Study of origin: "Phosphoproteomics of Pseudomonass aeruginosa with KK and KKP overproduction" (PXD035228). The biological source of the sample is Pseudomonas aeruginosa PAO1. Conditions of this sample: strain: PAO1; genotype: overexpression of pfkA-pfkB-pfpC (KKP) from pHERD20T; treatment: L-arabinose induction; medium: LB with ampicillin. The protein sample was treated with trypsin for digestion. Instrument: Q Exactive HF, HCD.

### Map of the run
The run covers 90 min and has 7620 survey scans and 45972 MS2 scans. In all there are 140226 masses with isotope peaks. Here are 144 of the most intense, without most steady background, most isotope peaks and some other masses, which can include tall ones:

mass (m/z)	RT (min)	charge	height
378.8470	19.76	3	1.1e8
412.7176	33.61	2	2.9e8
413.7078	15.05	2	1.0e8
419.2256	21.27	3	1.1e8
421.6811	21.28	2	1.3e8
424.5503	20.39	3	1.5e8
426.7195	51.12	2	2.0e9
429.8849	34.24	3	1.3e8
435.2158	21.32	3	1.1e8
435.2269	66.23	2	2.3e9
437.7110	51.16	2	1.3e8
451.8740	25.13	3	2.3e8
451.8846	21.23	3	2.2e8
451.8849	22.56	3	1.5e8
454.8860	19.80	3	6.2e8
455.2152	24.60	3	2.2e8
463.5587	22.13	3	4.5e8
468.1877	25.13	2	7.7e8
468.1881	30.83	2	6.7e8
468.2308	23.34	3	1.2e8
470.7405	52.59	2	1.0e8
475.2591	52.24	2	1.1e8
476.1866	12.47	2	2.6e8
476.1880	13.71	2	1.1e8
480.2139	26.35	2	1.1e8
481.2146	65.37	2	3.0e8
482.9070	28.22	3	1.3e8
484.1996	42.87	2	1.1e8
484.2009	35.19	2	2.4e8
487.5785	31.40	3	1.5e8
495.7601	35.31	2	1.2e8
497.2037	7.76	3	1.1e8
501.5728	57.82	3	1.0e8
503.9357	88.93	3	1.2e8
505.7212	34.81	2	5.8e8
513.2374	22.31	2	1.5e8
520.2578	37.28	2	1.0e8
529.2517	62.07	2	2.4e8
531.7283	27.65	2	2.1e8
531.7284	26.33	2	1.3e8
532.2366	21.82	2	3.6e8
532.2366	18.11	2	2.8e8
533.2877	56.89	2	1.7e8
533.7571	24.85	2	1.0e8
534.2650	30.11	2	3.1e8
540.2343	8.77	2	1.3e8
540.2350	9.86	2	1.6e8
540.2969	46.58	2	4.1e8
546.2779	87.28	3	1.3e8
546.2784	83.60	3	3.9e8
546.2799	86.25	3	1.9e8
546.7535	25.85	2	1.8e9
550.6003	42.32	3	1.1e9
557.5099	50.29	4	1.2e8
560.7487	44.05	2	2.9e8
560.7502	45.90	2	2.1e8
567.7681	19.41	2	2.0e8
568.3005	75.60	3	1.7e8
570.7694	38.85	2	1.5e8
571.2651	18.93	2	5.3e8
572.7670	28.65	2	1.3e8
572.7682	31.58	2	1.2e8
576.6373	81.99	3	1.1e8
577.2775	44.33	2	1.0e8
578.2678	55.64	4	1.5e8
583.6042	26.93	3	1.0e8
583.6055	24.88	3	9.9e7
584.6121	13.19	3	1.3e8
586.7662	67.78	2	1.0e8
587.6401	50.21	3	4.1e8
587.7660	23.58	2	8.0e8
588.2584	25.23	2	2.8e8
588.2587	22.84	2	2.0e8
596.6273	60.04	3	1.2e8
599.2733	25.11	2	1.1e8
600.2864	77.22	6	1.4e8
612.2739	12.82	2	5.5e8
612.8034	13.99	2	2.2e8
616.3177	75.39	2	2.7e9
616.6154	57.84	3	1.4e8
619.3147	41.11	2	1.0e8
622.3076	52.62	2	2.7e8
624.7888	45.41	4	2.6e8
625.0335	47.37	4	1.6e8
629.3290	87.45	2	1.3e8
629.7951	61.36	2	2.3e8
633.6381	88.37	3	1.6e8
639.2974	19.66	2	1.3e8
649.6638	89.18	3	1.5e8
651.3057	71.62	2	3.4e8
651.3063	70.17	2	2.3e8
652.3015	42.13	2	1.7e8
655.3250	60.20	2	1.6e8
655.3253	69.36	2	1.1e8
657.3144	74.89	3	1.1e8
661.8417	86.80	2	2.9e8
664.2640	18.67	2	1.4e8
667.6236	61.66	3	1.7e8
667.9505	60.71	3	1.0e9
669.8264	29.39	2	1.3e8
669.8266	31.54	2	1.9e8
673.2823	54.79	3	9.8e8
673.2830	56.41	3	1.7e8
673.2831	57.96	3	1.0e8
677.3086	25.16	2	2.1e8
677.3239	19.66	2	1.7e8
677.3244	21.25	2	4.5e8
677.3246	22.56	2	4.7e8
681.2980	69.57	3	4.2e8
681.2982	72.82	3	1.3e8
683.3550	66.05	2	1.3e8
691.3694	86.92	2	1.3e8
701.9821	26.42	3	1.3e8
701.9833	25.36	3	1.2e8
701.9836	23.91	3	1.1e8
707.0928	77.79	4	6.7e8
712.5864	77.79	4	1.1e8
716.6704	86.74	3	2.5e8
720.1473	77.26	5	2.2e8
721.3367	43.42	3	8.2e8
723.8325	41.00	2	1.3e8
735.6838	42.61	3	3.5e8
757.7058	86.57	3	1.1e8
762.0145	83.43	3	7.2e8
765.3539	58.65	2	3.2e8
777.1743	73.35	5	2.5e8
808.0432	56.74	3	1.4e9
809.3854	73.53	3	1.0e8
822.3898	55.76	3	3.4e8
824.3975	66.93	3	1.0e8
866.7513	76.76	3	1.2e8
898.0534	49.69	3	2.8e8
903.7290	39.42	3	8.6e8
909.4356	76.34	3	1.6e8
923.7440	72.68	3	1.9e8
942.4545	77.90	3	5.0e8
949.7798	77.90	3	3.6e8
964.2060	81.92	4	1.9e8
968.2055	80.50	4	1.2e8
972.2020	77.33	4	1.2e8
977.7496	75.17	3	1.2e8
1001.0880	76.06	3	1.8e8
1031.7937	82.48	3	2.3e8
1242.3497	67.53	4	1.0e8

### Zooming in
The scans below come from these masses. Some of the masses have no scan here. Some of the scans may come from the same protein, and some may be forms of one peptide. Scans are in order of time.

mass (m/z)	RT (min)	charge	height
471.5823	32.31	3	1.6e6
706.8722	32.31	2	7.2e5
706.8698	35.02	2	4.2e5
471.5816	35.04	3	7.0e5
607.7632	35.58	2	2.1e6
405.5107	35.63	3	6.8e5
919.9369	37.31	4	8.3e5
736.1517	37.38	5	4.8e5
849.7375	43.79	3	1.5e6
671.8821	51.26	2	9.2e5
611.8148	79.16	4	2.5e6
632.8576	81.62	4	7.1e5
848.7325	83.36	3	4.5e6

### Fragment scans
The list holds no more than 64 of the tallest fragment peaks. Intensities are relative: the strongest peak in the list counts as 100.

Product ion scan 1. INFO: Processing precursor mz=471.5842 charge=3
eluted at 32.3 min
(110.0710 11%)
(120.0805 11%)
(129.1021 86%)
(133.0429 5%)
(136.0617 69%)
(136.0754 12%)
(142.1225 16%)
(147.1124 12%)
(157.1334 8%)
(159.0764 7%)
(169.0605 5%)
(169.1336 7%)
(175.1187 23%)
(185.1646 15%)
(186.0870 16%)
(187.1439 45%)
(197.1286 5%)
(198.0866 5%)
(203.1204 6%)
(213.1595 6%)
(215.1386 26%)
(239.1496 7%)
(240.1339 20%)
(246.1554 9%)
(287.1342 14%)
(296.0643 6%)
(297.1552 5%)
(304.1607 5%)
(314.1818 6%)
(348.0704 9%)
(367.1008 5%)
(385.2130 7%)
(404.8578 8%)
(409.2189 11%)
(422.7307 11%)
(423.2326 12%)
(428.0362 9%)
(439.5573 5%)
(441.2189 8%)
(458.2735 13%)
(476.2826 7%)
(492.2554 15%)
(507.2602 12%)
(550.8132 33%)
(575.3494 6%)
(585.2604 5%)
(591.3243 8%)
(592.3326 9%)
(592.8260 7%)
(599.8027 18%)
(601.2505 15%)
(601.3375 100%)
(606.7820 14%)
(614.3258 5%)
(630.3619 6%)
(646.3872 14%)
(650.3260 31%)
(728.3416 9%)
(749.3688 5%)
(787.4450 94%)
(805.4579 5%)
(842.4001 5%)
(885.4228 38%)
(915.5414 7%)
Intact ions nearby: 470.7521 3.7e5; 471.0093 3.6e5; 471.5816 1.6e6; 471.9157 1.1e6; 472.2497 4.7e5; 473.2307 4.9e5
Best candidate: ITGQKPVVT[Phospho]YAR [99%]
Protein: Large ribosomal subunit protein uL5 (rplE, Q9HWE7)
Identified fragments: 136.08 imm Y; 159.08 internal TG; 175.12 y1; 186.09 internal GQ; 187.14 a2; 197.13 b2-H2O; 215.14 b2; 246.16 y2; 287.13 internal TGQ; 314.18 internal GQK; 409.22 y3; 458.27 y8-H3PO4 2+; 492.26 y4-H3PO4; 507.26 y8 2+; 550.81 y10-H3PO4 2+; 591.32 y5-H3PO4; 599.80 y10 2+; 601.34 y11-H3PO4 2+; 650.33 y11 2+; 787.45 y7-H3PO4; 885.42 y7; 915.54 y8-H3PO4

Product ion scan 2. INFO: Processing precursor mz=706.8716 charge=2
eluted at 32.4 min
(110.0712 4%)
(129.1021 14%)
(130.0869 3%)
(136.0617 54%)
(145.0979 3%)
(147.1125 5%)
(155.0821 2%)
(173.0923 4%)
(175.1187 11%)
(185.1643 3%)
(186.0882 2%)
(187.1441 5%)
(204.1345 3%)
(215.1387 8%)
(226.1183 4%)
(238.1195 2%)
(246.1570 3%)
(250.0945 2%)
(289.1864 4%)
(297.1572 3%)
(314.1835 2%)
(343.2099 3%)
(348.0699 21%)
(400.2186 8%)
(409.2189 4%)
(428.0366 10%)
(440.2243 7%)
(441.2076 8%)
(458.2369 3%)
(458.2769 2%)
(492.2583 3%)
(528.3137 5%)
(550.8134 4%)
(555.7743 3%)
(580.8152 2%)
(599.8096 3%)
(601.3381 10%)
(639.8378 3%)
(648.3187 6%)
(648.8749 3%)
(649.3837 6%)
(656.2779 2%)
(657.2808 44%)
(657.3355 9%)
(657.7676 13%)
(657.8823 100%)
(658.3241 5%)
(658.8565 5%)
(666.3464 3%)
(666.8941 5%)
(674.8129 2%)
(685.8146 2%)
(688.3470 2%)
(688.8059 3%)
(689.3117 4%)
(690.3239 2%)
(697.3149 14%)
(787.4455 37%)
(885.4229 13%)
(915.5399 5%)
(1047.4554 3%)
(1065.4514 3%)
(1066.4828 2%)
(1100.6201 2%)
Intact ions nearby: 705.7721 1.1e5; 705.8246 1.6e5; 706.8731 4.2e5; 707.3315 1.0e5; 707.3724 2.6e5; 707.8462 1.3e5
The same neutral mass as scan 1, at another charge and at about the same time. The peaks in common include that scan's b2, y1, y2, y3 and y7.
Best candidate: ITGQKPVVT[Phospho]YAR [99%]
Protein: Large ribosomal subunit protein uL5 (rplE, Q9HWE7)
Identified fragments: 175.12 y1; 186.09 internal GQ; 187.14 a2; 215.14 b2; 246.16 y2; 314.18 internal GQK; 400.22 b4; 409.22 y3; 458.28 y8-H3PO4 2+; 492.26 y4-H3PO4; 528.31 b5; 550.81 y10-H3PO4 2+; 601.34 y11-H3PO4 2+; 657.88 precursor-H3PO4 2+; 787.45 y7-H3PO4; 885.42 y7; 915.54 y8-H3PO4; 1100.62 y10-H3PO4

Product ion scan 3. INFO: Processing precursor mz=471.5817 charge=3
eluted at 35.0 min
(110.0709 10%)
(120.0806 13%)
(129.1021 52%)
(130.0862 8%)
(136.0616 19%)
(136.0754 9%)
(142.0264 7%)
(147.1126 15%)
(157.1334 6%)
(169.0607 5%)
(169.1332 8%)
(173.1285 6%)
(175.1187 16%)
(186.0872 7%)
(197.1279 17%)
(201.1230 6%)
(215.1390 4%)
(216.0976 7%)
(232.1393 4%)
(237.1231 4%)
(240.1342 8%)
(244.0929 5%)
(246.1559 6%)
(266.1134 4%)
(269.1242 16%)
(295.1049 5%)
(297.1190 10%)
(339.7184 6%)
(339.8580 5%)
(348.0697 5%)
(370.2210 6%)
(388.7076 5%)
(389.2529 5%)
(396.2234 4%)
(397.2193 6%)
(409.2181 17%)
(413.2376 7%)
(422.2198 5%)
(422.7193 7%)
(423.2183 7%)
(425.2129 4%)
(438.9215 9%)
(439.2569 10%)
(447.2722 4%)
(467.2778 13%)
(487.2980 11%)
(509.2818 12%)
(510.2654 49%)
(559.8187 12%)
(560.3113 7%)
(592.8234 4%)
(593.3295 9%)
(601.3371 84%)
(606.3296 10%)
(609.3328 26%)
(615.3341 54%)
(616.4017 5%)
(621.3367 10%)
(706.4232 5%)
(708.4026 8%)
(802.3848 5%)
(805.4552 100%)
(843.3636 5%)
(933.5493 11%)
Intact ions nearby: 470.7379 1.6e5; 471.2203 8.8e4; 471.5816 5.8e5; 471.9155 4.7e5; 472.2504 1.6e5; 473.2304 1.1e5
Same neutral mass as scan 2, at another charge, but 3 min later. A modification may sit on another residue here, which would move the fragments between the two sites. Shared peaks include that scan's y1, y2 and y3.
Best candidate: IT[Phospho]GQKPVVTYAR [99%]
Protein: Large ribosomal subunit protein uL5 (rplE, Q9HWE7)
Identified fragments: 136.08 imm Y; 173.13 internal VT-CO; 175.12 y1; 186.09 internal GQ; 197.13 b2-H3PO4; 201.12 internal VT; 246.16 y2; 295.10 b2; 409.22 y3; 438.92 precursor-H3PO4 3+; 439.26 precursor-H3PO4 3+ isotope; 467.28 y8 2+; 510.27 y4; 559.82 y10 2+; 601.34 y11-H3PO4 2+; 609.33 y5; 706.42 b7-H3PO4; 708.40 y6; 805.46 y7; 933.55 y8

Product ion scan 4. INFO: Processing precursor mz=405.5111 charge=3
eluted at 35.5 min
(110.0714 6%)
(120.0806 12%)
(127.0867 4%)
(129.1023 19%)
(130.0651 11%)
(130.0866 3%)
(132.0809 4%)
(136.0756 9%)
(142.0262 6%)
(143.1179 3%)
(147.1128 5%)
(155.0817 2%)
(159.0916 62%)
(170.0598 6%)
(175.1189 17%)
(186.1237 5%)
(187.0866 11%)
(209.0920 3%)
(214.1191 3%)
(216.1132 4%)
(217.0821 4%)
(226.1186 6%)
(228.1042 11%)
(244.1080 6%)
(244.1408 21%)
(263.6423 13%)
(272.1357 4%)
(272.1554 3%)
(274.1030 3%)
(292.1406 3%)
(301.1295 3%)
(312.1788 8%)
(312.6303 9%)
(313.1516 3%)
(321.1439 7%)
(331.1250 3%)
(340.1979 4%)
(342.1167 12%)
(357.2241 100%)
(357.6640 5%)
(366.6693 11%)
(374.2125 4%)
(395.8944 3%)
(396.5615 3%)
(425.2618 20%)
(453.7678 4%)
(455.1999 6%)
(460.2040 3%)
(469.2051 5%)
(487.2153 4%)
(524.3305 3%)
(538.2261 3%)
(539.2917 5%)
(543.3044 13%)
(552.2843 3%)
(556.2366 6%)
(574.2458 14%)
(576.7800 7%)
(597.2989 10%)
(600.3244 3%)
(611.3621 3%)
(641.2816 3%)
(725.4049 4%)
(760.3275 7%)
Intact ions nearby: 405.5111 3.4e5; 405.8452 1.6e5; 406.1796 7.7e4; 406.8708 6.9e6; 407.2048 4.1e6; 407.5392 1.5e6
Best candidate: DKSEGGWLS[Phospho]R [98%]
Protein: Bacteriohemerythrin (PA1673, Q9I352)
Identified fragments: 159.09 imm W; 175.12 y1; 216.11 internal GW-CO; 217.08 internal SE; 226.12 b2-H2O; 228.10 y3 2+; 244.11 internal GW; 244.14 y2-H3PO4; 272.16 y4-H3PO4 2+; 274.10 internal SEG; 301.13 internal GGW; 312.63 y4-NH3 2+; 313.15 b3-H2O; 321.14 y4 2+; 331.13 internal SEGG; 342.12 y2; 357.22 y3-H3PO4; 455.20 y3; 460.20 b4; 543.30 y4-H3PO4; 556.24 b6-H2O; 574.25 b6; 600.32 y5-H3PO4; 641.28 y4; 760.33 b7

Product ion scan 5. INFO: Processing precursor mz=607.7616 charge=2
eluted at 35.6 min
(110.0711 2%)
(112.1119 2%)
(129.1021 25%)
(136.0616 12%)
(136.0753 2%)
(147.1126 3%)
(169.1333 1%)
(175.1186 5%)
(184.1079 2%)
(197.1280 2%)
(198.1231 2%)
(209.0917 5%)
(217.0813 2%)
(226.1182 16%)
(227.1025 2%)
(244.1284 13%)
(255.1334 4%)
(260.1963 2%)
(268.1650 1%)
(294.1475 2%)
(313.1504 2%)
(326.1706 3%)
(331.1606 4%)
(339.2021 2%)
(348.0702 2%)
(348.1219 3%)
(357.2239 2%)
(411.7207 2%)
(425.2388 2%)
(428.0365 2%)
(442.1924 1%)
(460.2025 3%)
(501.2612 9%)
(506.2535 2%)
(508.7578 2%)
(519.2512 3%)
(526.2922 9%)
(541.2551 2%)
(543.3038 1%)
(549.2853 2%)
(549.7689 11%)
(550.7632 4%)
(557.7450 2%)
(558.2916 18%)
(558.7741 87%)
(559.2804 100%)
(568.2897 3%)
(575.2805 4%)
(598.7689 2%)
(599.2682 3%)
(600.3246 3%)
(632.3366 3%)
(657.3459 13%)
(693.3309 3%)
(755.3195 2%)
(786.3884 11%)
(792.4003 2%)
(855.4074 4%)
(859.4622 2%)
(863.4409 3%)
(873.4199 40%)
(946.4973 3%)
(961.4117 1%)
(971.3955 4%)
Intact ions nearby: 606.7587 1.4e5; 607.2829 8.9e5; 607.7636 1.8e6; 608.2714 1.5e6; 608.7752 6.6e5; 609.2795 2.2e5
Best candidate: DKSEGGWLS[Phospho]R [95%]
Protein: Bacteriohemerythrin (PA1673, Q9I352)
Identified fragments: 175.12 y1; 217.08 internal SE; 226.12 b2-H2O; 227.10 b2-NH3; 244.13 b2; 313.15 b3-H2O; 331.16 b3; 357.22 y3-H3PO4; 442.19 b4-H2O; 460.20 b4; 501.26 y9-H3PO4 2+; 543.30 y4-H3PO4; 558.77 precursor-H3PO4 2+; 559.28 precursor-H3PO4 2+ isotope; 600.32 y5-H3PO4; 657.35 y6-H3PO4; 755.32 y6; 786.39 y7-H3PO4; 971.40 y8

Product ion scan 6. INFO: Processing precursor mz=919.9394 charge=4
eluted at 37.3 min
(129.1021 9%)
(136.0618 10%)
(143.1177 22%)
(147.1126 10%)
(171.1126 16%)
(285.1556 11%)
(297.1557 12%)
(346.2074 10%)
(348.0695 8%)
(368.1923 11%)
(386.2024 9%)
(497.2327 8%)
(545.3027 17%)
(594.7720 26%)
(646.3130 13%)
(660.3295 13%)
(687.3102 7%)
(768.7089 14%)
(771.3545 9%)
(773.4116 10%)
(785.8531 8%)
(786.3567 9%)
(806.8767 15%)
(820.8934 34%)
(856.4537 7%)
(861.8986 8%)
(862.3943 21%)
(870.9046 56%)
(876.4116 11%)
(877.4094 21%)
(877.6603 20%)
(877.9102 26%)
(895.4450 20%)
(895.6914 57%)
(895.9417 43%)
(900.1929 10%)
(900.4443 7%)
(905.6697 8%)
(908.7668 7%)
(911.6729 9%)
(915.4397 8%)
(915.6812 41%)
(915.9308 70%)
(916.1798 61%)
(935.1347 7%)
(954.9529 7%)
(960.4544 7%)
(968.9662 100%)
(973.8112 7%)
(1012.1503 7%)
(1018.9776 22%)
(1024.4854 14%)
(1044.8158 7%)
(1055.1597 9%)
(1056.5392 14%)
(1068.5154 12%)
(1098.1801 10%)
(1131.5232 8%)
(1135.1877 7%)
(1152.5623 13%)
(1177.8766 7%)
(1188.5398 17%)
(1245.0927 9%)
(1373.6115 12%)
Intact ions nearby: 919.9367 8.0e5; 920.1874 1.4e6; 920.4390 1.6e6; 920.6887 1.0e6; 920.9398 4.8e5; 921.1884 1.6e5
Best candidate: AVNTEEDDKKDQPAAQPAQPLNQPHT[Phospho]IDAQAQK [99%]
Protein: Sec-independent protein translocase protein TatA (tatA, Q9HUB5)
Identified fragments: 129.10 y1-H2O; 143.12 a2; 147.11 y1; 171.11 b2; 285.16 b3; 297.16 internal QPA; 346.21 y3; 368.19 b4-H2O; 386.20 b4; 497.23 b5-H2O; 545.30 y5; 594.77 y10 2+; 646.31 y17 3+; 660.33 y6; 687.31 b12 2+; 768.71 y21 3+; 771.35 b14 2+; 773.41 y7; 806.88 b15 2+; 820.89 y14 2+; 856.45 y8-H3PO4; 861.90 b16-H2O 2+; 862.39 b16-NH3 2+; 870.90 b16 2+; 876.41 y15-NH3 2+; 877.41 y31 4+; 877.66 y31 4+ isotope; 877.91 y31 4+ 2nd isotope; 895.45 precursor-H3PO4 4+; 895.69 precursor-H3PO4 4+ isotope; 895.94 precursor-H3PO4 4+ 2nd isotope; 915.44 precursor-H2O 4+; 915.68 precursor-NH3 4+; 915.93 precursor-NH3 4+ isotope; 916.18 precursor-NH3 4+ 2nd isotope; 935.13 y25 3+; 954.95 b18 2+; 960.45 y17-NH3 2+; 968.97 y17 2+; 1018.98 b19 2+; 1024.49 y18-NH3 2+; 1044.82 b28 3+; 1068.52 y19 2+; 1131.52 y30 3+; 1152.56 y21 2+; 1188.54 y10; 1245.09 b23 2+; 1373.61 b12

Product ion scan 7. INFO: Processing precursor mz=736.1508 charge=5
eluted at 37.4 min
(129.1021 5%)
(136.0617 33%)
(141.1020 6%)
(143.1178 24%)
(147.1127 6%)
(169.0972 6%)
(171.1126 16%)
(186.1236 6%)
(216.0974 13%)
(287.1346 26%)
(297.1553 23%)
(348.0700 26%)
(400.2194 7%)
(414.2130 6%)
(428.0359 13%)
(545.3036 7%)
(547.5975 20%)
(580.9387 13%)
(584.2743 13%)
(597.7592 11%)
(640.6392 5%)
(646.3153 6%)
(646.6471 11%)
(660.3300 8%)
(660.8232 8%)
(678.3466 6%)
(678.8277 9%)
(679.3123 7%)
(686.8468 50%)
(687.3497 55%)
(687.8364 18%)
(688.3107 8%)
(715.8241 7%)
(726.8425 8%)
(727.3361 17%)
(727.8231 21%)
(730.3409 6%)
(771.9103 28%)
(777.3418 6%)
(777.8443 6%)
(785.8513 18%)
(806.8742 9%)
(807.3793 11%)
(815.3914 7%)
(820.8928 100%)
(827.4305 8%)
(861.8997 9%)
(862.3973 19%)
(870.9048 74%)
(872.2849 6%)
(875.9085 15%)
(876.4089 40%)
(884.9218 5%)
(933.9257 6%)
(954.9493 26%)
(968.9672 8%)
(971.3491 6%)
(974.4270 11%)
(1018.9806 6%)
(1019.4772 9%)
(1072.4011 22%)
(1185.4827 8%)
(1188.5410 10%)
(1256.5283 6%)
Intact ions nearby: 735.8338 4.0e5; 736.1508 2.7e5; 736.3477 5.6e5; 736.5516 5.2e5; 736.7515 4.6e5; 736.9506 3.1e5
Same neutral mass as scan 6, at another charge and at about the same time. Recurring here: that scan's b19 2+, y1, y5, y6, y10, y14 2+, y17 2+ and y17 3+.
Best candidate: AVNTEEDDKKDQPAAQPAQPLNQPHT[Phospho]IDAQAQK [90%]
Protein: Sec-independent protein translocase protein TatA (tatA, Q9HUB5)
Identified fragments: 129.10 y1-H2O; 141.10 internal PA-CO; 143.12 a2; 147.11 y1; 169.10 internal PA; 171.11 b2; 216.10 internal NT; 297.16 internal QPA; 545.30 y5; 547.60 y14 3+; 580.94 b16 3+; 646.32 y17 3+; 646.65 y17 3+ isotope; 660.33 y6; 715.82 y12 2+; 771.91 y14-H3PO4 2+; 806.87 b15 2+; 807.38 b15 2+ isotope; 820.89 y14 2+; 861.90 b16-H2O 2+; 862.40 b16-NH3 2+; 870.90 b16 2+; 875.91 y15-H2O 2+; 876.41 y15-NH3 2+; 884.92 y15 2+; 954.95 b18 2+; 968.97 y17 2+; 1018.98 b19 2+; 1019.48 b19 2+ isotope; 1188.54 y10

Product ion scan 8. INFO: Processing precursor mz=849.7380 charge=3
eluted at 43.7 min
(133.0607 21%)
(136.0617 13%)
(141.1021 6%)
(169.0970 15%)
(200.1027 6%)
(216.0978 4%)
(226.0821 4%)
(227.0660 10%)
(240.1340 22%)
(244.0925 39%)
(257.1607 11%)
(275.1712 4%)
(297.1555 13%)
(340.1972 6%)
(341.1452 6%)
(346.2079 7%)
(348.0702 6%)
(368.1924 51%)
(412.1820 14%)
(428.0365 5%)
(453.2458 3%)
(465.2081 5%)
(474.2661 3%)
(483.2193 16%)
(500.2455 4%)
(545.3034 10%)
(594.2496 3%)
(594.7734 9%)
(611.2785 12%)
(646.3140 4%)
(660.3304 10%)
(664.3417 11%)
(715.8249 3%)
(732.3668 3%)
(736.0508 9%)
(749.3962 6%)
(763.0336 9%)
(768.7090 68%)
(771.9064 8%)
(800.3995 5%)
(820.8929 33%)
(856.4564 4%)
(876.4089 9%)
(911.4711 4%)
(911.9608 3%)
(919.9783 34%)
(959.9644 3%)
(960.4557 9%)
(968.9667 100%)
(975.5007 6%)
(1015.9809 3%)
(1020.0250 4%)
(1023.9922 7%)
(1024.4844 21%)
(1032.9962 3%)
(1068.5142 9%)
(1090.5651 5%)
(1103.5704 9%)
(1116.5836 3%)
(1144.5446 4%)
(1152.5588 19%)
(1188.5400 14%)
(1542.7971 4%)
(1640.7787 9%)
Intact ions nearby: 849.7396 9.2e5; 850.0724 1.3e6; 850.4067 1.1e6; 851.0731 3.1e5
Compared with scan 7, this peptide measures about 1129.53 Da lighter. The peaks in common include that scan's y5, y6, y10, y12 2+, y14 2+ and y17 2+.
Best candidate: DQPAAQPAQPLNQPHT[Phospho]IDAQAQK [99%]
Protein: Sec-independent protein translocase protein TatA (tatA, Q9HUB5)
Identified fragments: 141.10 internal PA-CO; 169.10 internal PA; 200.10 internal AQ; 216.10 a2; 226.08 b2-H2O; 227.07 b2-NH3; 240.13 internal PAA; 244.09 b2; 257.16 y2-H2O; 275.17 y2; 297.16 internal QPA; 341.15 b3; 346.21 y3; 368.19 internal QPAA; 412.18 b4; 453.25 internal QPLN; 465.21 b5-H2O; 474.27 y4; 483.22 b5; 545.30 y5; 594.25 b6-NH3; 594.77 y10 2+; 611.28 b6; 660.33 y6; 715.82 y12 2+; 768.71 y21 3+; 771.91 y14-H3PO4 2+; 820.89 y14 2+; 856.46 y8-H3PO4; 876.41 y15-NH3 2+; 919.98 y17-H3PO4 2+; 959.96 y17-H2O 2+; 960.46 y17-NH3 2+; 968.97 y17 2+; 1023.99 y18-H2O 2+; 1024.48 y18-NH3 2+; 1033.00 y18 2+; 1068.51 y19 2+; 1090.57 y10-H3PO4; 1103.57 y21-H3PO4 2+; 1152.56 y21 2+; 1188.54 y10; 1542.80 y14-H3PO4; 1640.78 y14

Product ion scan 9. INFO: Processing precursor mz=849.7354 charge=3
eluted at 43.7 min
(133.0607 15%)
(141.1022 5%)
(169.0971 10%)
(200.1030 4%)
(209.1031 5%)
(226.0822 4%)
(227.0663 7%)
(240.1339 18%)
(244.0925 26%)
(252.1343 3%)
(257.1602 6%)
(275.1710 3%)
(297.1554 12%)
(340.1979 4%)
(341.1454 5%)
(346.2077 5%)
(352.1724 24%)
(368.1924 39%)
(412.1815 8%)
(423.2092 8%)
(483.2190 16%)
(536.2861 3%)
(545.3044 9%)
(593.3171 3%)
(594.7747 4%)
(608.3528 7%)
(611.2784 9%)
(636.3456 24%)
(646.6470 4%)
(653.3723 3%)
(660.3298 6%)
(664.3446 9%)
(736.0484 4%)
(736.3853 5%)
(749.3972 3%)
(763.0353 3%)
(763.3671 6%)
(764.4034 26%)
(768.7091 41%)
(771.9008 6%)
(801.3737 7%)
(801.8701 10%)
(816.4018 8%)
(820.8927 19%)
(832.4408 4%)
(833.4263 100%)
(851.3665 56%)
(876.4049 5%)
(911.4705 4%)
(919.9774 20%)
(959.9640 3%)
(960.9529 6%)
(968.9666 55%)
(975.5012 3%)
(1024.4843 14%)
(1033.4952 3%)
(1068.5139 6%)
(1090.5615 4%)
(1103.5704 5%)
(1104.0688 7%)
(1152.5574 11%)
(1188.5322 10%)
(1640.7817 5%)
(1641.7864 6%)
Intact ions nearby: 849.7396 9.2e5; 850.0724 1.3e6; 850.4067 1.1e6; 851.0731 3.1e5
The same precursor as scan 8 and at about the same time. The peaks in common include that scan's y10, y10 2+, y14, y14 2+, y17 2+, y19 2+, y21 2+ and y21 3+.
Best candidate: DQPAAQPAQPLNQPHT[Phospho]IDAQAQK [99%]
Protein: Sec-independent protein translocase protein TatA (tatA, Q9HUB5)
Identified fragments: 226.08 b2-H2O; 227.07 b2-NH3; 240.13 internal PAA; 244.09 b2; 257.16 y2-H2O; 275.17 y2; 297.16 internal QPA; 341.15 b3; 346.21 y3; 368.19 internal QPAA; 412.18 b4; 483.22 b5; 536.29 internal PAAQPA; 545.30 y5; 594.77 y10 2+; 611.28 b6; 660.33 y6; 763.37 y13-H2O 2+; 768.71 y21 3+; 771.90 y14-H3PO4 2+; 820.89 y14 2+; 876.40 y15-NH3 2+; 919.98 y17-H3PO4 2+; 959.96 y17-H2O 2+; 968.97 y17 2+; 1024.48 y18-NH3 2+; 1068.51 y19 2+; 1090.56 y10-H3PO4; 1103.57 y21-H3PO4 2+; 1104.07 y21-H3PO4 2+ isotope; 1152.56 y21 2+; 1188.53 y10; 1640.78 y14; 1641.79 y14 isotope

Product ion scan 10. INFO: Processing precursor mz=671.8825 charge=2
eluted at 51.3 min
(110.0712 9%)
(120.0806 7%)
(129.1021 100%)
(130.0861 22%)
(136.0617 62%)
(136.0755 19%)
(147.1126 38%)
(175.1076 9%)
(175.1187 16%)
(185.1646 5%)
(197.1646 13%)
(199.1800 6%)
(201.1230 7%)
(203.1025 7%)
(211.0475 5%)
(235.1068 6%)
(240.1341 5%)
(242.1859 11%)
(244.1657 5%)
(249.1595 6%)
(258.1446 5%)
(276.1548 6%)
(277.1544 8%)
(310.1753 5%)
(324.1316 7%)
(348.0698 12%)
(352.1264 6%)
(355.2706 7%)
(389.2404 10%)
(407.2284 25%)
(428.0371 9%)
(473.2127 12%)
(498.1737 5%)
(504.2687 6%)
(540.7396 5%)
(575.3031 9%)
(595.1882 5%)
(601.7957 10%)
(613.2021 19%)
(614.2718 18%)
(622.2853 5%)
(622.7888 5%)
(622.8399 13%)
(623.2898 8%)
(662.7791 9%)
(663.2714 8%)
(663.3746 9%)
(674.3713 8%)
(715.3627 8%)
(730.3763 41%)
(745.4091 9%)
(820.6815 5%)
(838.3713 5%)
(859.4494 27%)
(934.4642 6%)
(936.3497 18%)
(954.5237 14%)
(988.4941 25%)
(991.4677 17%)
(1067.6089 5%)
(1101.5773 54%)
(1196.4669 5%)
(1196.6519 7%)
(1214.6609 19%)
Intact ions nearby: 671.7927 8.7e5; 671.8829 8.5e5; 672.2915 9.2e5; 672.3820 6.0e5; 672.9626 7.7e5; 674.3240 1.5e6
Best candidate: KIIENAVADLEK [99%]
Protein: Large ribosomal subunit protein uL5 (rplE, Q9HWE7)
Identified fragments: 129.10 y1-H2O; 130.09 y1-NH3; 147.11 y1; 242.19 b2; 258.14 y2-H2O; 276.15 y2; 355.27 b3; 389.24 y3; 504.27 y4; 575.30 y5; 663.37 precursor-NH3 2+; 674.37 y6; 745.41 y7; 859.45 y8; 954.52 b9; 988.49 y9; 1067.61 b10; 1101.58 y10; 1196.65 b11; 1214.66 y11

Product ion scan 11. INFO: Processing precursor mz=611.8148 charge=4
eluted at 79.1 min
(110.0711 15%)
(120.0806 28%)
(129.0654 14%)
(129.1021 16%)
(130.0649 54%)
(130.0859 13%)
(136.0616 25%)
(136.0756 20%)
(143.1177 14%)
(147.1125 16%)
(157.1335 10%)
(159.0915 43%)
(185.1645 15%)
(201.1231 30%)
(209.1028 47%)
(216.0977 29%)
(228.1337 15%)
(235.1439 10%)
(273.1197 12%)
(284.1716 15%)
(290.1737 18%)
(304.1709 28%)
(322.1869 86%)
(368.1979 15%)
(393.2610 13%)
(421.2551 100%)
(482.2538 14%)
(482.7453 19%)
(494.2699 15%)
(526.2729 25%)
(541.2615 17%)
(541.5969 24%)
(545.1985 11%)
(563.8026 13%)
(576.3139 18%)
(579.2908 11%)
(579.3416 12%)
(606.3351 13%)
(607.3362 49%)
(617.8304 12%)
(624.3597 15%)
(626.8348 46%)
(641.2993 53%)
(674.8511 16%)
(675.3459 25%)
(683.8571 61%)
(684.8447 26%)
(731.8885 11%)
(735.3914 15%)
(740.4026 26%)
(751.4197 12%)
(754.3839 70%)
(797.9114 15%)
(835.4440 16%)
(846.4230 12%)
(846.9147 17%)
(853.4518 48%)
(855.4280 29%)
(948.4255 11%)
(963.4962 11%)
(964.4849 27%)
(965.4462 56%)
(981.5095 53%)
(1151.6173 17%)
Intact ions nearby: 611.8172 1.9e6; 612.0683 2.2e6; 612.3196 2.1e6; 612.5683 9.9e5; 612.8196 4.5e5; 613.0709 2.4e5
Best candidate: AHLVWQDDLNTGIQVIDNQHK [99%]
Protein: Bacteriohemerythrin (PA1673, Q9I352)
Identified fragments: 110.07 imm H; 129.10 y1-H2O; 130.09 y1-NH3; 147.11 y1; 159.09 imm W; 209.10 b2; 216.10 internal NT; 228.13 internal LN; 273.12 internal NTG; 284.17 y2; 304.17 b5 2+; 322.19 b3; 368.20 b6 2+; 393.26 a4; 421.26 b4; 482.25 y8-H2O 2+; 482.75 y8-NH3 2+; 526.27 y4; 545.20 internal WQDD; 576.31 y10 2+; 579.34 a5; 607.34 b5; 617.83 y11-H2O 2+; 626.83 y11 2+; 641.30 y5; 674.85 y12-H2O 2+; 683.86 y12 2+; 731.89 y13-NH3 2+; 735.39 b6; 740.40 y13 2+; 754.38 y6; 797.91 y14 2+; 835.44 y7-H2O; 846.42 y15-H2O 2+; 846.91 y15-NH3 2+; 853.45 y7; 855.43 y15 2+; 948.43 b8-NH3; 963.50 y8-H2O; 964.48 y8-NH3; 965.45 b8; 981.51 y8; 1151.62 y10

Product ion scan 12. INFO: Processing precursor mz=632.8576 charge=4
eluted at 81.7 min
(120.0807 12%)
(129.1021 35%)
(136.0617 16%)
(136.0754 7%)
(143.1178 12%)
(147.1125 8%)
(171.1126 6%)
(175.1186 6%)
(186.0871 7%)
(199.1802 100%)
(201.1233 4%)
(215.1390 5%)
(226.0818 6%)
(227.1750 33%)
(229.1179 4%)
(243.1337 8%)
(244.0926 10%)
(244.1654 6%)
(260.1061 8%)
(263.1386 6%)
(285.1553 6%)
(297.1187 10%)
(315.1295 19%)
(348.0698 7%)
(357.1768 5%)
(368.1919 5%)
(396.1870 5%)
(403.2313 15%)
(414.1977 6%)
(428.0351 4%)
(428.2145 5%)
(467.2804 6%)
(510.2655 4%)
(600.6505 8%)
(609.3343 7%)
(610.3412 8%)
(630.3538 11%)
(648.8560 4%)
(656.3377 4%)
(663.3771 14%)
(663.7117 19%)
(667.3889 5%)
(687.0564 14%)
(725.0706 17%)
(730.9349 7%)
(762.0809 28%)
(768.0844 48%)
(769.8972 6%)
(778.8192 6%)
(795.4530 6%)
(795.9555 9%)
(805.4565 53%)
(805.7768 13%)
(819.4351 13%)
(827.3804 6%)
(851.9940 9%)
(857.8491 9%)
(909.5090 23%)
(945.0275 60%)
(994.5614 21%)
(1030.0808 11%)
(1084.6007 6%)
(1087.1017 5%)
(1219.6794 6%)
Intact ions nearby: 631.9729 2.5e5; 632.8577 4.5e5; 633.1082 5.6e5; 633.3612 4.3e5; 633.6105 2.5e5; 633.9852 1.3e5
Against scan 3, this peptide measures about 1115.68 Da heavier. Recurring here: scan 3's y1, y4, y5, y7 and y8 2+.
Best candidate: IIENAVADLEKITGQKPVVTYAR [99%]
Protein: Large ribosomal subunit protein uL5 (rplE, Q9HWE7)
Identified fragments: 136.08 imm Y; 143.12 internal AV-CO; 171.11 internal AV; 175.12 y1; 186.09 internal NA; 199.18 a2; 201.12 internal VT; 215.14 internal IT; 226.08 internal EN-H2O; 227.18 b2; 229.12 internal DL; 243.13 internal IE; 244.09 internal EN; 285.16 internal NAV; 297.12 internal ENA-H2O; 315.13 internal ENA; 357.18 internal IEN; 403.23 y7 2+; 414.20 internal ENAV; 428.21 internal IENA; 467.28 y8 2+; 510.27 y4; 609.33 y5; 610.34 y11 2+; 630.35 y17 3+; 663.38 y18 3+; 663.71 y18 3+ isotope; 687.06 y19 3+; 725.07 y20 3+; 730.93 y13 2+; 768.08 y21 3+; 795.45 y14 2+; 795.96 y14 2+ isotope; 805.46 y7; 805.78 y22 3+; 851.99 y15 2+; 909.51 y16 2+; 945.03 y17 2+; 994.56 y18 2+; 1030.08 y19 2+; 1087.10 y20 2+; 1219.68 y11

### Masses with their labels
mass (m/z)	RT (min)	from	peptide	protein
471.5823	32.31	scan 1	ITGQKPVVT[Phospho]YAR	rplE
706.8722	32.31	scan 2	ITGQKPVVT[Phospho]YAR	rplE
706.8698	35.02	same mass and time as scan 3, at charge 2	IT[Phospho]GQKPVVTYAR	rplE
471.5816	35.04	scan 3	IT[Phospho]GQKPVVTYAR	rplE
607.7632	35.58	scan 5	DKSEGGWLS[Phospho]R	PA1673
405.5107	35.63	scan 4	DKSEGGWLS[Phospho]R	PA1673
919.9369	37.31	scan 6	AVNTEEDDKKDQPAAQPAQPLNQPHT[Phospho]IDAQAQK	tatA
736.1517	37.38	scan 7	AVNTEEDDKKDQPAAQPAQPLNQPHT[Phospho]IDAQAQK	tatA
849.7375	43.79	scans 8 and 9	DQPAAQPAQPLNQPHT[Phospho]IDAQAQK	tatA
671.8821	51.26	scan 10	KIIENAVADLEK	rplE
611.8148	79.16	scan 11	AHLVWQDDLNTGIQVIDNQHK	PA1673
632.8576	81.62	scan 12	IIENAVADLEKITGQKPVVTYAR	rplE
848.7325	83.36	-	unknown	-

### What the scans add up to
- Scans 1, 2, 3, 10 and 12: 3 peptides of Large ribosomal subunit protein uL5 (rplE, Q9HWE7). These scans cover residues 48-71 of its 179 residues.
- Scans 4, 5 and 11: 2 peptides of Bacteriohemerythrin (PA1673, Q9I352). These scans cover residues 2-22 and 137-146 of its 153 residues.
- Scans 6, 7, 8 and 9: 2 peptides of Sec-independent protein translocase protein TatA (tatA, Q9HUB5). These scans cover residues 42-74 of its 82 residues.